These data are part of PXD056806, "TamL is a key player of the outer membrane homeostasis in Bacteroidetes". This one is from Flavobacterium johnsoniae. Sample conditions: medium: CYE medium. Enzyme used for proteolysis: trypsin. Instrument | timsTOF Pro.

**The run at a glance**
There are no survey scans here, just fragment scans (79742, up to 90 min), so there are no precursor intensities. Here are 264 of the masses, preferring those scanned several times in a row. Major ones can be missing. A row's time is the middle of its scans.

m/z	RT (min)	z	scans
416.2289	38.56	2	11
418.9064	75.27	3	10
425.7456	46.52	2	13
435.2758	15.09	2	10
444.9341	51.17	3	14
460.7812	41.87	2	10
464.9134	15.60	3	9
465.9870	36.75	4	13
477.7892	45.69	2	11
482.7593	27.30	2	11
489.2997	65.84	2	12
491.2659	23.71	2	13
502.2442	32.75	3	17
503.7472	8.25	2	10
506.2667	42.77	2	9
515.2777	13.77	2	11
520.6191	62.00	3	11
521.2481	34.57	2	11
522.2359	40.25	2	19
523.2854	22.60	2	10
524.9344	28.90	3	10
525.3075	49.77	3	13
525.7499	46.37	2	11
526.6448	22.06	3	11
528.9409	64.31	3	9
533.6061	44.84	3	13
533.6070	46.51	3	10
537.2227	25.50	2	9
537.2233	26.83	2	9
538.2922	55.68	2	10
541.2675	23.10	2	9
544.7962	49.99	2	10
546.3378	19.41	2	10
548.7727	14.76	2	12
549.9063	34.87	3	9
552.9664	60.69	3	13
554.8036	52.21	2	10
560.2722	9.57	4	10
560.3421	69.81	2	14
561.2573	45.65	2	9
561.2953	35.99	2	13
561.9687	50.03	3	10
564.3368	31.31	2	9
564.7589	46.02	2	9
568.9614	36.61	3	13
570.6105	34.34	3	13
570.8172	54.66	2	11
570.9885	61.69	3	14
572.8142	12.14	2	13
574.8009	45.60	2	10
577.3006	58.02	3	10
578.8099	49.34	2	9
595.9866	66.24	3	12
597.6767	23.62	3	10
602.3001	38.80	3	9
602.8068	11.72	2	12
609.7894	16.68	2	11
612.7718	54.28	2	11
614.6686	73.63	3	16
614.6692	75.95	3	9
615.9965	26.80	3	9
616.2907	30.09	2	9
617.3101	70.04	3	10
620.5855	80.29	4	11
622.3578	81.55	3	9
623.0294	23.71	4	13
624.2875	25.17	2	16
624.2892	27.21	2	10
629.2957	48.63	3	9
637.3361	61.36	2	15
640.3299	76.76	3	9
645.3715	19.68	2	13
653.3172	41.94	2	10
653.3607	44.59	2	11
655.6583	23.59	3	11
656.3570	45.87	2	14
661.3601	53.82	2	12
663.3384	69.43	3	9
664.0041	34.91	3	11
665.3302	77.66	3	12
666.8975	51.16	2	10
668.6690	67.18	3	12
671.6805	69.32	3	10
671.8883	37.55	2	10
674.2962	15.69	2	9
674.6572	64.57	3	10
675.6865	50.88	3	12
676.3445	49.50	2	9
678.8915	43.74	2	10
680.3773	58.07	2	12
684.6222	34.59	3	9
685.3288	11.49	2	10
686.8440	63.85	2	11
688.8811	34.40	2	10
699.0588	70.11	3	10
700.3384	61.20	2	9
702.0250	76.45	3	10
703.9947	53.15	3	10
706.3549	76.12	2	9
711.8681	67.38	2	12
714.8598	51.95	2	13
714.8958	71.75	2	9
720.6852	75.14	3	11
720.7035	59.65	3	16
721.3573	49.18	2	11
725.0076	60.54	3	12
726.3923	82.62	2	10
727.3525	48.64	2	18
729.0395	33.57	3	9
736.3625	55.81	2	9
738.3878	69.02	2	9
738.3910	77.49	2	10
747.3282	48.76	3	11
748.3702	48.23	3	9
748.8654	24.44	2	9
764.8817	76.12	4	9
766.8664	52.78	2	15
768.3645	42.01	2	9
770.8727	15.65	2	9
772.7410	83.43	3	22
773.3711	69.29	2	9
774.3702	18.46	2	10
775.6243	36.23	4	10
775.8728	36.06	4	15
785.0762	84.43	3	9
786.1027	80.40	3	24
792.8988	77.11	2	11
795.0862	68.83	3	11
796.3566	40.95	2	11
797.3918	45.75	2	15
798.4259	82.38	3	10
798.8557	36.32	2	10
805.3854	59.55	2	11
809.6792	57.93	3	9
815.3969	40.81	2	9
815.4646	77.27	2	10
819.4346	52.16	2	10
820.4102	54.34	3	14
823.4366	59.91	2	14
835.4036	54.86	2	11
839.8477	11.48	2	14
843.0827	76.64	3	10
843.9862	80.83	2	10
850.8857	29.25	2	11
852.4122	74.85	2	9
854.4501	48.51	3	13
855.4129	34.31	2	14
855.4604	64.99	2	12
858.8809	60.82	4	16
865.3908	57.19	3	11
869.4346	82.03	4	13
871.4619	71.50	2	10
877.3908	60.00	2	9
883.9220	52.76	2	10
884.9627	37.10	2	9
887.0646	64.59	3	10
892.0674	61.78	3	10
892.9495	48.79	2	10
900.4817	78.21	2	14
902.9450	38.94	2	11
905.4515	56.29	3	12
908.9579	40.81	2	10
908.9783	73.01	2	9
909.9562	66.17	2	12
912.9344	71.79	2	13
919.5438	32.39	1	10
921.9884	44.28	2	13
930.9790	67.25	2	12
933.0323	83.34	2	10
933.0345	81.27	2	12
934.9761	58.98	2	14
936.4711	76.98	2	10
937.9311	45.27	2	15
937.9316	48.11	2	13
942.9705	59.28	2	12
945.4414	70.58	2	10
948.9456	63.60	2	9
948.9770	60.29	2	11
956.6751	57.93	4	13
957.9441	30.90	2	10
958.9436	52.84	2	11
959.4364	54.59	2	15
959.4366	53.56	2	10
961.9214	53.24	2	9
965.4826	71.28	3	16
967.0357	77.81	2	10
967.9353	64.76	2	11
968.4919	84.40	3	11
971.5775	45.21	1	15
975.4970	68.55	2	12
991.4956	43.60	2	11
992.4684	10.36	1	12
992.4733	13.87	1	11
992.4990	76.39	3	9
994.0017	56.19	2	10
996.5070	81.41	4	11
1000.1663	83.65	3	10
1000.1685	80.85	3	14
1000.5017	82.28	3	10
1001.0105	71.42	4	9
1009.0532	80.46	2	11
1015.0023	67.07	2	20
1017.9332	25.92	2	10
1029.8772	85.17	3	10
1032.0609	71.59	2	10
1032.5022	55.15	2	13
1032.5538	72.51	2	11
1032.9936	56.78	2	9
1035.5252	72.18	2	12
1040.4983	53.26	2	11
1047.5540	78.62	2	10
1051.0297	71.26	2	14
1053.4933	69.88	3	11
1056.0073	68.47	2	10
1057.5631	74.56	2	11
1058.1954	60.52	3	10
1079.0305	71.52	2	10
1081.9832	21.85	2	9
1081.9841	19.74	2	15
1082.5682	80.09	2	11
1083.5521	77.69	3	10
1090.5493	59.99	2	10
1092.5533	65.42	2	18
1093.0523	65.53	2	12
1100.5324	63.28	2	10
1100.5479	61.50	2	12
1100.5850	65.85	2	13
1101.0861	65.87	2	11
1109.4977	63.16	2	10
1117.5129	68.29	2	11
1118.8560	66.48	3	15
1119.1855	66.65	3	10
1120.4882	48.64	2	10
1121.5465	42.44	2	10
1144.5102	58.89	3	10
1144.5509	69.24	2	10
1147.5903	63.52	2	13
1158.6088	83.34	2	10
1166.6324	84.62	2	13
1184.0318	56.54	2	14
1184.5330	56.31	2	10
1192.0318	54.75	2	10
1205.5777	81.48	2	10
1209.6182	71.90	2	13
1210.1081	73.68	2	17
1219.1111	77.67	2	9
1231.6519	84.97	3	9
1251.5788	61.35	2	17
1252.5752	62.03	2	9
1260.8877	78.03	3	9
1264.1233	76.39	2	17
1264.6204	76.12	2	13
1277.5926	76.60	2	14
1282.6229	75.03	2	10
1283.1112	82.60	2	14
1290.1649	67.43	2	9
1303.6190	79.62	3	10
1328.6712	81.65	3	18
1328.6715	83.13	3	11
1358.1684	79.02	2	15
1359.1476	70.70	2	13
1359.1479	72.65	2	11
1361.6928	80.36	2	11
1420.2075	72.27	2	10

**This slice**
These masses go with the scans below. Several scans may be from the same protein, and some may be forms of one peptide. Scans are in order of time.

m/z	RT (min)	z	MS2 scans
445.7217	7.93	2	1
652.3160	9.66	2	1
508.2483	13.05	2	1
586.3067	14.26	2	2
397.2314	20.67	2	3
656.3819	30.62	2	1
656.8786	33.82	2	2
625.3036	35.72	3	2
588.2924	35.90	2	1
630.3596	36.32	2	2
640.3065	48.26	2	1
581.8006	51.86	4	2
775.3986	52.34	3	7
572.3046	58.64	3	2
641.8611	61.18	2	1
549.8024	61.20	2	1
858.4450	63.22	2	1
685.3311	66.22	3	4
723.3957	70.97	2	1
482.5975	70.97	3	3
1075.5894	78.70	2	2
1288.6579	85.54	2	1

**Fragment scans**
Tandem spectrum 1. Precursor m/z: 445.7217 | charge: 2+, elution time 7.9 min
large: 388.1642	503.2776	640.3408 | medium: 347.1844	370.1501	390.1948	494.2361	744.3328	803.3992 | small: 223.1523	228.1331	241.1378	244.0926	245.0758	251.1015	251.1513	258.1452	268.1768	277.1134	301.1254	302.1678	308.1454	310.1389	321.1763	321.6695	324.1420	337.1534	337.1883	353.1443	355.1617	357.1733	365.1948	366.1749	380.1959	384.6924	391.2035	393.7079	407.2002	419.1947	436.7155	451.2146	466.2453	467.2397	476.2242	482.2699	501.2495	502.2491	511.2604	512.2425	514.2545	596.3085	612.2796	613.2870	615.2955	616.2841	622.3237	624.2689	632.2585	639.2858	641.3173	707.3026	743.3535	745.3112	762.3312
Proposed peptides:
- SYHLNEK: 99%
Ions assigned: 390.1948: y3, 503.2776: y4, 640.3408: y5, 803.3992: y6, 251.1015: b2, 388.1642: b3, 501.2495: b4, 615.2955: b5, 308.1454: b5^2, 744.3328: b6, 258.1452: y2-H2O, 622.3237: y5-H2O, 370.1501: b3-H2O, 436.7155: p-H2O^2, 228.1331: int LN, 244.0926: int NE, 251.1513: int HL, 357.1733: int LNE, 365.1948: int HLN, 494.2361: int HLNE

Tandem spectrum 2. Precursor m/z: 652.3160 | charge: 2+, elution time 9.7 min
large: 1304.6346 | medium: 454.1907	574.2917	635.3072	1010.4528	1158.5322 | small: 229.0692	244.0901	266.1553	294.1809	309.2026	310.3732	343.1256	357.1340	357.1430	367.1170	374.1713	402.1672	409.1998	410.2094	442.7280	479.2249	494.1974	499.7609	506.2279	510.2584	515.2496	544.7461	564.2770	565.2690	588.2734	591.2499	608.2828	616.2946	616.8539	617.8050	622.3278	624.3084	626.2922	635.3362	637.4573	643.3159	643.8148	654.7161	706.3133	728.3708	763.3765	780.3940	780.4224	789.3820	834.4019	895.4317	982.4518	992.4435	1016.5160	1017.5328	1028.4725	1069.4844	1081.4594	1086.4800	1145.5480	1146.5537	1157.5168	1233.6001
Proposed peptides:
- ASENLHKDDFK: 99%
Ions assigned: 294.1809: y2, 789.3820: y6, 1016.5160: y8, 1145.5480: y9, 402.1672: b4, 515.2496: b5, 780.3940: b7, 895.4317: b8, 1010.4528: b9, 1157.5168: b10, 506.2279: y4-H2O, 635.3072: y5-NH3, 442.7280: y7-H2O^2, 499.7609: y8-H2O^2, 564.2770: y9-H2O^2, 608.2828: y10-NH3^2, 763.3765: b7-NH3, 992.4435: b9-H2O, 982.4518: a9, 643.3159: p-H2O^2, 643.8148: p-NH3^2

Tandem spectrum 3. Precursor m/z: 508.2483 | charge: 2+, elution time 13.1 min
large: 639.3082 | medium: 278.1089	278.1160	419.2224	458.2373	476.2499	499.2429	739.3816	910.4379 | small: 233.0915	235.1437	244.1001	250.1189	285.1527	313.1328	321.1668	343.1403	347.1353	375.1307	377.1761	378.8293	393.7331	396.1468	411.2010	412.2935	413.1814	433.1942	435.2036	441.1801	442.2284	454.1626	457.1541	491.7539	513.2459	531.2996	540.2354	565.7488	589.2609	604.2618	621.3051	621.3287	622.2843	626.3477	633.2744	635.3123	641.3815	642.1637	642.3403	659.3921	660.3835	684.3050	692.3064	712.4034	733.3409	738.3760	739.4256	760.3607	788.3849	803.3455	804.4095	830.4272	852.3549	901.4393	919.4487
Proposed peptides:
- GGYVYGGNTK: 99%
Ions assigned: 419.2224: y4, 476.2499: y5, 639.3082: y6, 738.3760: y7, 901.4393: y8, 278.1160: b3, 377.1761: b4, 540.2354: b5, 458.2373: y5-H2O, 621.3051: y6-H2O, 622.2843: y6-NH3, 852.3549: b9-NH3, 250.1189: a3, 499.2429: p-H2O^2

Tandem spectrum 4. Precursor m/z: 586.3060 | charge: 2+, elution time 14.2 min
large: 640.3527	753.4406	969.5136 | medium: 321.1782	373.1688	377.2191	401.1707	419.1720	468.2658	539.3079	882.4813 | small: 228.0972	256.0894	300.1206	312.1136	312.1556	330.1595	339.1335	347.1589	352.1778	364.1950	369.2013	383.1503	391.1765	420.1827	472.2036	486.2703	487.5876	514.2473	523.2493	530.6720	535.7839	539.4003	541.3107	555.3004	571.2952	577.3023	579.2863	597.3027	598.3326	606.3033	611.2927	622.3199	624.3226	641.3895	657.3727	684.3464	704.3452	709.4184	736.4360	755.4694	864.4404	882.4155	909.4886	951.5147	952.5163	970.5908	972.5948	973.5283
Proposed peptides:
- TTSEITAVGHR: 99%
Ions assigned: 369.2013: y3, 468.2658: y4, 539.3079: y5, 640.3527: y6, 753.4406: y7, 377.2191: y7^2, 882.4813: y8, 969.5136: y9, 535.7839: y10^2, 419.1720: b4, 704.3452: b7, 352.1778: y3-NH3, 951.5147: y9-H2O, 401.1707: b4-H2O, 514.2473: b5-H2O, 577.3023: p-H2O^2

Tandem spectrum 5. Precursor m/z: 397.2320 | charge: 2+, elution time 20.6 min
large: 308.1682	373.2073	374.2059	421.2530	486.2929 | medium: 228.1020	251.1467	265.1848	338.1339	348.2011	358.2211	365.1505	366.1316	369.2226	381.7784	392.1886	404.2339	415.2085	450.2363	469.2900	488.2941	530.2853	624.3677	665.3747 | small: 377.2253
Proposed peptides:
- GLHLPEK: 75%
Ions assigned: 373.2073: y3, 486.2929: y4, 308.1682: b3, 421.2530: b4, 348.2011: int HLP

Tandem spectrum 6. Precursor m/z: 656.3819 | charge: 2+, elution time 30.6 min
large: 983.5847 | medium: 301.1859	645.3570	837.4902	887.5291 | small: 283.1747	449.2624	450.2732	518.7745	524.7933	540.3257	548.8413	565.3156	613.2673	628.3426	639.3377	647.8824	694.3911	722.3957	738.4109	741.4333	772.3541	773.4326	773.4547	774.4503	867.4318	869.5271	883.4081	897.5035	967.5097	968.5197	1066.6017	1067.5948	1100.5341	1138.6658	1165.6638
Proposed peptides:
- GGTIPLKENGVVK: 99%
Ions assigned: 645.3570: y6, 773.4547: y7, 983.5847: y9, 548.8413: y10^2, 967.5097: b10, 1066.6017: b11, 1165.6638: b12, 628.3426: y6-NH3, 540.3257: y10-NH3^2, 524.7933: b11-H2O^2, 647.8824: p-NH3^2

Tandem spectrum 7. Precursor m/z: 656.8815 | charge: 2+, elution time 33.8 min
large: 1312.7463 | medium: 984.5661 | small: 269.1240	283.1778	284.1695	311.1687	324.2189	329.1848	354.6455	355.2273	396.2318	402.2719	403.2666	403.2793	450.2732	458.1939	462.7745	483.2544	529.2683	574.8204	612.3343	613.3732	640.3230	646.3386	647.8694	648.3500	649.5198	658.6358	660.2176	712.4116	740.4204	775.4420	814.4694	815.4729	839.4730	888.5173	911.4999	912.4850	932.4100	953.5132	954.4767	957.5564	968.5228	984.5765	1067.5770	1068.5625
Proposed peptides:
- GGTIPLKEN[Deamidated]GVVK: 45%
Ions assigned: 402.2719: y4, 646.3386: y6, 984.5765: y9, 329.1848: b4, 911.4999: b9, 968.5228: b10, 1067.5770: b11, 311.1687: b4-H2O, 574.8204: b12-H2O^2, 647.8694: p-H2O^2, 1312.7463: p

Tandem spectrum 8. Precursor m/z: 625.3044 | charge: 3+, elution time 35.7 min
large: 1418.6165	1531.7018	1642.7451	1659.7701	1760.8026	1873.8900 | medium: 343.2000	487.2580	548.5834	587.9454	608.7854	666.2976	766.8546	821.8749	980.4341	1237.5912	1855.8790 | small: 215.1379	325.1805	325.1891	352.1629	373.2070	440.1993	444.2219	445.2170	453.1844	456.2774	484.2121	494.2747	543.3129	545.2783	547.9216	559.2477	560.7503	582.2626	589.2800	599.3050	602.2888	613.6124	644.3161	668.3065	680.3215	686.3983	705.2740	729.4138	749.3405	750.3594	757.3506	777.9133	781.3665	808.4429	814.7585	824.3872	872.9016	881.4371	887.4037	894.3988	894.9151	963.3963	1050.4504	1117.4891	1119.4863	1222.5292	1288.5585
Proposed peptides:
- ITQISDVHSGSFDNPEK: 99%
Ions assigned: 373.2070: y3, 487.2580: y4, 602.2888: y5, 749.3405: y6, 980.4341: y9, 1117.4891: y10, 559.2477: y10^2, 608.7854: y11^2, 666.2976: y12^2, 1418.6165: y13, 1531.7018: y14, 1659.7701: y15, 1760.8026: y16, 215.1379: b2, 343.2000: b3, 456.2774: b4, 543.3129: b5, 963.3963: y9-NH3, 757.3506: y14-H2O^2, 1642.7451: y15-NH3, 821.8749: y15-NH3^2, 325.1891: b3-H2O, 1873.8900: p, 352.1629: int DVH

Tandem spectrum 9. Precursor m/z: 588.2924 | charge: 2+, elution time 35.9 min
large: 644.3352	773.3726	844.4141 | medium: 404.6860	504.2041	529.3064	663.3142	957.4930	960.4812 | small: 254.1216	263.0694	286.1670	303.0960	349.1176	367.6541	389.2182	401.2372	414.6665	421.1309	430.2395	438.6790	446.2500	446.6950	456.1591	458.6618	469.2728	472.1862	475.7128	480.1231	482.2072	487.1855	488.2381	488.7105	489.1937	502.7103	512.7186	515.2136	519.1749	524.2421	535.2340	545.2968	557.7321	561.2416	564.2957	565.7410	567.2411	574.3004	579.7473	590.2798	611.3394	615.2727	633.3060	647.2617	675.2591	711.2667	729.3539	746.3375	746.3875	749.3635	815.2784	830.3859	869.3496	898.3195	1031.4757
Proposed peptides:
- SMLAEDVAPSR: 99%
Ions assigned: 430.2395: y4, 529.3064: y5, 644.3352: y6, 773.3726: y7, 844.4141: y8, 957.4930: y9, 647.2617: b6, 746.3375: b7

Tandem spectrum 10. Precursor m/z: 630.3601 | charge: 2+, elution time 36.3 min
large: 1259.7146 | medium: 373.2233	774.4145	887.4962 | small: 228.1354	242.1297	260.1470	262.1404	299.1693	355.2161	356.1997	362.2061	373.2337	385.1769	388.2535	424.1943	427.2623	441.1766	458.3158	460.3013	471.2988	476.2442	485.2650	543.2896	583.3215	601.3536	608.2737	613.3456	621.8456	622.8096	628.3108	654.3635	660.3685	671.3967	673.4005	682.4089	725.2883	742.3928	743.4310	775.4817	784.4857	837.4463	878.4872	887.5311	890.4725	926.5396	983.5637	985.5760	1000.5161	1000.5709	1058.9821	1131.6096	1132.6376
Proposed peptides:
- KMIINALNSGAK: 99%
Ions assigned: 362.2061: y4, 476.2442: y5, 660.3685: y7, 774.4145: y8, 887.4962: y9, 1000.5709: y10, 1131.6096: y11, 260.1470: b2, 373.2233: b3, 671.3967: b6, 784.4857: b7, 983.5637: y10-NH3, 242.1297: b2-H2O, 355.2161: b3-H2O, 356.1997: b3-NH3, 583.3215: b5-NH3, 654.3635: b6-NH3, 621.8456: p-NH3^2, 1259.7146: p, 299.1693: int INA

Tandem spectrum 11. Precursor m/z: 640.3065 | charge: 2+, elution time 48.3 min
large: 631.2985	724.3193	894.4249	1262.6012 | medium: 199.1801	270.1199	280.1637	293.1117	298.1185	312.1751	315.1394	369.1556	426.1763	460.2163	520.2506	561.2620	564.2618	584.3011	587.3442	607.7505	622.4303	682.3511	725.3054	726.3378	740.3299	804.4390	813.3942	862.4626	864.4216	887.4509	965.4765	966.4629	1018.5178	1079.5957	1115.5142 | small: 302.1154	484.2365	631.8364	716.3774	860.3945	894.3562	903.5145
Proposed peptides:
- QWAGLYEEAGR: 90%
Ions assigned: 561.2620: y5, 724.3193: y6, 894.4249: y8, 965.4765: y9, 315.1394: b2, 298.1185: b2-NH3, 369.1556: b3-NH3, 426.1763: b4-NH3, 631.2985: p-H2O^2

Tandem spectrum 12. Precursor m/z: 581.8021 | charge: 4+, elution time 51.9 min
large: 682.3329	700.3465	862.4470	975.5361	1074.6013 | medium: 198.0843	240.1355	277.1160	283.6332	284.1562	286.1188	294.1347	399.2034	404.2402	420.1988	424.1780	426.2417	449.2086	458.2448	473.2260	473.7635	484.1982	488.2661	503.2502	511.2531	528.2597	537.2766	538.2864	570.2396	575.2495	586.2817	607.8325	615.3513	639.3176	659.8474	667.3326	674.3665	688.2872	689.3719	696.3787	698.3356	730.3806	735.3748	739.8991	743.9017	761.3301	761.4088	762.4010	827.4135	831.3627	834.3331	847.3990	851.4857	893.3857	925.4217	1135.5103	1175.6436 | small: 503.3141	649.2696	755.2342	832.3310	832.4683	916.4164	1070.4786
Proposed peptides:
- VVHGGSYFSNTTVITEEVKEK: 99%
Ions assigned: 503.3141: y4, 761.4088: y6, 862.4470: y7, 975.5361: y8, 488.2661: y8^2, 1074.6013: y9, 1175.6436: y10, 426.2417: y11^3, 537.2766: b6, 700.3465: b7, 847.3990: b8, 730.3806: y13-H2O^2, 682.3329: b7-H2O, 916.4164: b9-H2O, 473.2260: int ITEE

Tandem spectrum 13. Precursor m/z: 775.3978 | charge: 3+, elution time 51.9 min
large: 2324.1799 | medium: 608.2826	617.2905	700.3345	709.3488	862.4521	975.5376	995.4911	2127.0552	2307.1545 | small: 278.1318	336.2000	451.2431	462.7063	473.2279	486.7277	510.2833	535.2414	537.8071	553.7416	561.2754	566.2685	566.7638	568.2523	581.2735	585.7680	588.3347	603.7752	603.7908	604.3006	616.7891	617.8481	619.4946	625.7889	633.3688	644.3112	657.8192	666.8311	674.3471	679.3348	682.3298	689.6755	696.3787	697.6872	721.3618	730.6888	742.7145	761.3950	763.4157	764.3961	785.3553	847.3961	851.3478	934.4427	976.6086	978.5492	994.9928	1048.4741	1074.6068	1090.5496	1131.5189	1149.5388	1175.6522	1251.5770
The same neutral mass as scan 12, at another charge and at about the same time. Recurring here: that scan's b7, b8, y6, y7, y8, y9 and y10.
Proposed peptides:
- VVHGGSYFSNTTVITEEVKEK: 99%
Ions assigned: 761.3950: y6, 862.4521: y7, 975.5376: y8, 1074.6068: y9, 537.8071: y9^2, 1175.6522: y10, 588.3347: y10^2, 994.9928: y18^2, 709.3488: y19^3, 336.2000: b3, 700.3345: b7, 847.3961: b8, 934.4427: b9, 1048.4741: b10, 1149.5388: b11, 625.7889: b12^2, 682.3298: b7-H2O, 1131.5189: b11-H2O, 566.2685: b11-H2O^2, 566.7638: b11-NH3^2, 616.7891: b12-H2O^2, 617.2905: b12-NH3^2, 2324.1799: p, 473.2279: int ITEE, 995.4911: y18^2+i

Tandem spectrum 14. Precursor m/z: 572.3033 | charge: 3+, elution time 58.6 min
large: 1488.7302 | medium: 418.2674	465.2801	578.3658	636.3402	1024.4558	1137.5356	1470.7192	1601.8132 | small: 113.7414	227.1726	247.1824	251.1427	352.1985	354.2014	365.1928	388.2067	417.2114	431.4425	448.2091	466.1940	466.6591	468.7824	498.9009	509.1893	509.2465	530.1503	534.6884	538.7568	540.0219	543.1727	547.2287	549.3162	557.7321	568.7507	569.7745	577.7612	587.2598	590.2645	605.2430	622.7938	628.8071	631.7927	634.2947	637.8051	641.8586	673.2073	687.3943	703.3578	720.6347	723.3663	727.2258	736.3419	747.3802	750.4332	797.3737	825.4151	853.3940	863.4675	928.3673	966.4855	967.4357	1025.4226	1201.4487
Proposed peptides:
- IITIHLGNGC[Carbamidomethyl]SMTAVK: 99%
Ions assigned: 418.2674: y4, 636.3402: y6, 853.3940: y8, 967.4357: y9, 1024.4558: y10, 1137.5356: y11, 637.8051: y12^2, 1488.7302: y14, 1601.8132: y15, 227.1726: b2, 578.3658: b5, 1470.7192: y14-H2O, 352.1985: int TIH, 465.2801: int ITIH

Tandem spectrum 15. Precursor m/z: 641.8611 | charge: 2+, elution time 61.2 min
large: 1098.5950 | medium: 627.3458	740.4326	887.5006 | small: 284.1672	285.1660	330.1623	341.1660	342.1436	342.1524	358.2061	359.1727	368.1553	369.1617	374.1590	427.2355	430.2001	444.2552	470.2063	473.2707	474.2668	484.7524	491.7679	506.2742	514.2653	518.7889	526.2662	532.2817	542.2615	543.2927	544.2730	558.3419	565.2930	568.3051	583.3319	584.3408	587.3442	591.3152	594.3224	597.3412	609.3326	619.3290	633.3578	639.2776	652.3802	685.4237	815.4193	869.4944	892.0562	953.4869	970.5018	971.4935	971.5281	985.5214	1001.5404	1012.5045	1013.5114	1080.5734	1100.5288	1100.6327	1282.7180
Proposed peptides:
- AIPNFLLTEHK: 99%
Ions assigned: 514.2653: y4, 627.3458: y5, 740.4326: y6, 887.5006: y7, 444.2552: y7^2, 1001.5404: y8, 1098.5950: y9, 543.2927: b5, 609.3326: y5-H2O, 869.4944: y7-H2O, 1080.5734: y9-H2O, 597.3412: y10-H2O^2, 526.2662: b5-NH3, 1282.7180: p, 359.1727: int PNF, 368.1553: int TEH

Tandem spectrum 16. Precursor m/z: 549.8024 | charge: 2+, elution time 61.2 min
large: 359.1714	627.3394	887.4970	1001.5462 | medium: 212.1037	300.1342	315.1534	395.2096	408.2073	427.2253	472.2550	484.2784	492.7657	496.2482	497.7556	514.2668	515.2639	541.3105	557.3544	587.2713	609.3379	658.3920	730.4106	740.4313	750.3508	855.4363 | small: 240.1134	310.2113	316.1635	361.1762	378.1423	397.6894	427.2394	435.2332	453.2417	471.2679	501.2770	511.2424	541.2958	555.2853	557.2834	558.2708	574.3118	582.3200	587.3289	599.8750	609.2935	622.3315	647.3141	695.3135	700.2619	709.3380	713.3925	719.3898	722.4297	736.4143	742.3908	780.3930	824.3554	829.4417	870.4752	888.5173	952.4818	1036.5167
Against scan 15, this peptide measures about 184.12 Da lighter. The peaks in common include scan 15's y4, y5, y6, y7 and y8. Moved by the same mass: that scan's b5 to 359.1714 (b3 here).
Proposed peptides:
- PNFLLTEHK: 99%
Ions assigned: 514.2668: y4, 627.3394: y5, 740.4313: y6, 887.4970: y7, 1001.5462: y8, 501.2770: y8^2, 212.1037: b2, 359.1714: b3, 472.2550: b4, 952.4818: b8, 395.2096: y3-H2O, 496.2482: y4-H2O, 609.3379: y5-H2O, 722.4297: y6-H2O, 870.4752: y7-NH3, 492.7657: y8-NH3^2, 541.2958: p-NH3^2

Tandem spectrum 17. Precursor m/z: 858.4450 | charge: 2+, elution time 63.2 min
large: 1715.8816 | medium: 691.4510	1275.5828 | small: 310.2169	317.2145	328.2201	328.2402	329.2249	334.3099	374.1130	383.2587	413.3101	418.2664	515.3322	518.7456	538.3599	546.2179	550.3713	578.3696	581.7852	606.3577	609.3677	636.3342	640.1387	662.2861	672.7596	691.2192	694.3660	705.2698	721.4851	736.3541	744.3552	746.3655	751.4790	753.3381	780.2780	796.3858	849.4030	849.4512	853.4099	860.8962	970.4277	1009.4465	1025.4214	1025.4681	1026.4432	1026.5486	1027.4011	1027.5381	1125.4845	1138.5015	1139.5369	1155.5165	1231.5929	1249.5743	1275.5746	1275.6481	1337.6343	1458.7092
Compared with scan 14, the neutral mass is about 0.99 Da heavier. Shared peaks include that scan's b5, y4 and y6. Shifted by that mass: scan 14's y10 to 1025.4214, y11 to 1138.5015.
Proposed peptides:
- IITIHLGN[Deamidated]GC[Carbamidomethyl]SMTAVK: 75%
Ions assigned: 317.2145: y3, 418.2664: y4, 636.3342: y6, 1025.4214: y10, 1138.5015: y11, 1275.5828: y12, 328.2201: b3, 578.3696: b5, 691.4510: b6, 736.3541: y14-H2O^2, 310.2169: b3-H2O, 550.3713: a5, 849.4512: p-H2O^2, 1715.8816: p

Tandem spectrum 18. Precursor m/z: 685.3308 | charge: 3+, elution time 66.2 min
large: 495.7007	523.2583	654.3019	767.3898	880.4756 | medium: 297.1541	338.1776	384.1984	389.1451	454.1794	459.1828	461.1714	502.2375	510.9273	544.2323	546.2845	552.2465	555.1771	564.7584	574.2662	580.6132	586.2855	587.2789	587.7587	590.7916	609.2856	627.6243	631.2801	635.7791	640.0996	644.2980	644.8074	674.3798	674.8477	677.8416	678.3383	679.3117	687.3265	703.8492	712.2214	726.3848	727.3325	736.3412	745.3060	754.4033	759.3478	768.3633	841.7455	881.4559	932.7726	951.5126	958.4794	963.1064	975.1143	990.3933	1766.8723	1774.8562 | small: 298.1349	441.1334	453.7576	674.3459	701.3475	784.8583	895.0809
Proposed peptides:
- ASEGNKDC[Carbamidomethyl]QLALLMNAYR: 99%
Ions assigned: 338.1776: y2, 523.2583: y4, 654.3019: y5, 767.3898: y6, 384.1984: y6^2, 880.4756: y7, 951.5126: y8, 1766.8723: y15, 459.1828: b5, 587.2789: b6, 990.3933: b9, 495.7007: b9^2, 552.2465: b10^2, 587.7587: b11^2, 644.2980: b12^2, 635.7791: b12-NH3^2

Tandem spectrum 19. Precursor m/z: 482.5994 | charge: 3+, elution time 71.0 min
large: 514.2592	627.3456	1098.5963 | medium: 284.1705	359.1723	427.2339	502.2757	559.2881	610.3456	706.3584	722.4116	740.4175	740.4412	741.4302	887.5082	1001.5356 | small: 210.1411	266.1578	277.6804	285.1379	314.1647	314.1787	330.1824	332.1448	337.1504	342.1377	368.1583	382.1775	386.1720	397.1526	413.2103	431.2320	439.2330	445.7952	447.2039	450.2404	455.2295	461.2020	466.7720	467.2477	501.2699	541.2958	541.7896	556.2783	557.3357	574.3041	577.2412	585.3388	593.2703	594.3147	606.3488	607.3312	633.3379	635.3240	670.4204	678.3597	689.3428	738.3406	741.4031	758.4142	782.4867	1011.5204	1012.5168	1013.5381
Compared with scan 15, the neutral mass is about 163.07 Da heavier. Recurring here: that scan's y4, y5, y6, y7, y8 and y9. Shifted by that mass: scan 15's b5 to 706.3584 (b6 here).
Proposed peptides:
- YAIPNFLLTEHK: 99%
Ions assigned: 284.1705: y2, 413.2103: y3, 514.2592: y4, 627.3456: y5, 314.1787: y5^2, 740.4412: y6, 887.5082: y7, 1001.5356: y8, 501.2699: y8^2, 1098.5963: y9, 606.3488: y10^2, 559.2881: b5, 706.3584: b6, 722.4116: y6-H2O, 541.2958: y9-NH3^2, 633.3379: y11-NH3^2, 330.1824: b3-H2O, 427.2339: b4-H2O, 689.3428: b6-NH3, 678.3597: a6, 359.1723: int PNF, 368.1583: int TEH, 585.3388: int PNFLL

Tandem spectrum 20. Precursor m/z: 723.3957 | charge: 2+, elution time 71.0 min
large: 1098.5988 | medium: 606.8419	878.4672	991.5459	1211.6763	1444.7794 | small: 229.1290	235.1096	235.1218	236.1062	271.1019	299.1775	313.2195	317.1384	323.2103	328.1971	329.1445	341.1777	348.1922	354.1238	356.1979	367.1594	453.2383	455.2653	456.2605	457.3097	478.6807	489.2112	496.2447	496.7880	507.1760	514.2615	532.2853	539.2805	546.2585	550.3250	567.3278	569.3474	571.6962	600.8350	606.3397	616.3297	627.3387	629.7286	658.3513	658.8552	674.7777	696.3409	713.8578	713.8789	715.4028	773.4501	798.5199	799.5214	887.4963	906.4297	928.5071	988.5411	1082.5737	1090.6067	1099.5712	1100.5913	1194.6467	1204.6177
The same neutral mass as scan 19, at another charge and at about the same time. Recurring here: that scan's y4, y5, y7, y9 and y10^2.
Proposed peptides:
- YAIPNFLLTEHK: 90%
Ions assigned: 514.2615: y4, 627.3387: y5, 887.4963: y7, 1098.5988: y9, 1211.6763: y10, 606.3397: y10^2, 235.1096: b2, 348.1922: b3, 496.2447: y4-H2O, 1194.6467: y10-NH3

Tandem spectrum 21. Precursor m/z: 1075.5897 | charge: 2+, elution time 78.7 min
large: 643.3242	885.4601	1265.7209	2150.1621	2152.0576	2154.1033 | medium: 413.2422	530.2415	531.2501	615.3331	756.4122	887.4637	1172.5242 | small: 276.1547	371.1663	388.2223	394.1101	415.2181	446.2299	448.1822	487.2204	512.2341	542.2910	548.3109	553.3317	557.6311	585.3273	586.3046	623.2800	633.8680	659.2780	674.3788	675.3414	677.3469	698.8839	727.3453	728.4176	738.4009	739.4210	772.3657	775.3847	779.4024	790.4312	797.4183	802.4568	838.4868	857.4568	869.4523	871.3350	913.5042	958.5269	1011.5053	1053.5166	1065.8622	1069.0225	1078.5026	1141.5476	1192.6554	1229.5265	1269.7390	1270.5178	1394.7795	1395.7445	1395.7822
Proposed peptides:
- ITEADLIEPPIGIITENGVR: 45%
- ITEADLIEPPIGLITENGVR: 45%
Leucine and isoleucine cannot be told apart here.
Ions assigned (top candidate): 675.3414: y6, 958.5269: y9, 1265.7209: y12, 1394.7795: y13, 415.2181: b4, 530.2415: b5, 643.3242: b6, 756.4122: b7, 885.4601: b8, 1192.6554: b11, 802.4568: y15-NH3^2, 512.2341: b5-H2O, 738.4009: b7-H2O, 615.3331: a6, 728.4176: a7, 857.4568: a8, 2150.1621: p, 413.2422: int ADLI

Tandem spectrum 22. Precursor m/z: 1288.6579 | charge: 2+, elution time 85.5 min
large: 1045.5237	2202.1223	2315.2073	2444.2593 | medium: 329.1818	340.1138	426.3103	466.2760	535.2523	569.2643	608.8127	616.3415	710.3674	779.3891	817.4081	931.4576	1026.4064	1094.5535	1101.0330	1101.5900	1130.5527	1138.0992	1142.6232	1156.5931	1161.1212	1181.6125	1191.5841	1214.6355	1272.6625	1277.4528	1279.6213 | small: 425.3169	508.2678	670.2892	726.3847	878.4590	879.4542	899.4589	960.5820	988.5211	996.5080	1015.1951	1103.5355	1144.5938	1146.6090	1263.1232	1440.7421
Proposed peptides:
- ILVVPTDEEFEIANQVYQLLEN: 90%
Ions assigned: 616.3415: y5, 779.3891: y6, 878.4590: y7, 1191.5841: y10, 425.3169: b4, 996.5080: b9, 2202.1223: b19, 2315.2073: b20, 2444.2593: b21, 988.5211: y8-H2O, 1103.5355: y9-NH3

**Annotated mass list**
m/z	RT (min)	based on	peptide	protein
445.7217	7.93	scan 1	SYHLNEK	Malate synthase (A5FJ45)
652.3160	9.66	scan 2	ASENLHKDDFK	Calcineurin-like phosphoesterase domain-containing protein (A0A1M6RAF8)
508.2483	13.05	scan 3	GGYVYGGNTK	BatB-like protein (A5FM12)
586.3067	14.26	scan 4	TTSEITAVGHR	ackA
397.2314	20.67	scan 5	GLHLPEK (uncertain)	Malate synthase (A5FJ45), if the peptide is right
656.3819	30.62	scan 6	GGTIPLKENGVVK	BatB-like protein (A5FM12)
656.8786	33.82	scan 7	GGTIPLKEN[Deamidated]GVVK (only a guess)	BatB-like protein (A5FM12), if the peptide is right
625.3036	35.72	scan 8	ITQISDVHSGSFDNPEK	Calcineurin-like phosphoesterase domain-containing protein (A0A1M6RAF8)
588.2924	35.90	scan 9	SMLAEDVAPSR	BatB-like protein (A5FM12)
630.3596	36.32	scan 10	KMIINALNSGAK	Malate synthase (A5FJ45)
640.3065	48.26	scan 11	QWAGLYEEAGR	Calcineurin-like phosphoesterase domain-containing protein (A0A1M6RAF8)
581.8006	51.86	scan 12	VVHGGSYFSNTTVITEEVKEK	ackA
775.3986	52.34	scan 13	VVHGGSYFSNTTVITEEVKEK	ackA
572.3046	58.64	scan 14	IITIHLGNGC[Carbamidomethyl]SMTAVK	ackA
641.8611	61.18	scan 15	AIPNFLLTEHK	ackA
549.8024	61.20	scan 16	PNFLLTEHK	ackA
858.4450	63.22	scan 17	IITIHLGN[Deamidated]GC[Carbamidomethyl]SMTAVK (uncertain)	ackA, if the peptide is right
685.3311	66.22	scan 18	ASEGNKDC[Carbamidomethyl]QLALLMNAYR	ackA
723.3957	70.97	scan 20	YAIPNFLLTEHK	ackA
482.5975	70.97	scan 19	YAIPNFLLTEHK	ackA
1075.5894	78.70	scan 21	ITEADLIEPPIGIITENGVR (I or L uncertain)	Malate synthase (A5FJ45)
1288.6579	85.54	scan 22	ILVVPTDEEFEIANQVYQLLEN	ackA

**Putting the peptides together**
- Scans 1, 10 and 21: 3 peptides of Malate synthase (Fjoh_1738, A5FJ45). These scans cover residues 109-120, 162-168 and 408-427 of its 540 residues. Scan 5 may belong here too.
- Scans 2, 8 and 11: 3 peptides of Calcineurin-like phosphoesterase domain-containing protein (SAMN05444388_101305, A0A1M6RAF8). These scans cover residues 165-181, 303-313 and 366-376 of its 411 residues.
- Scans 3, 6 and 9: 3 peptides of BatB-like protein (Fjoh_0720, A5FM12). These scans cover residues 100-110, 229-241 and 270-279 of its 344 residues. Scan 7 may belong here too.
- Scans 4, 12, 13, 14, 15, 16, 18, 19, 20 and 22: 8 peptides of Acetate kinase (ackA, A5FE24). These scans cover residues 80-111, 161-172, 200-215, 286-303 and 373-394 of its 394 residues. Scan 17 may belong here too.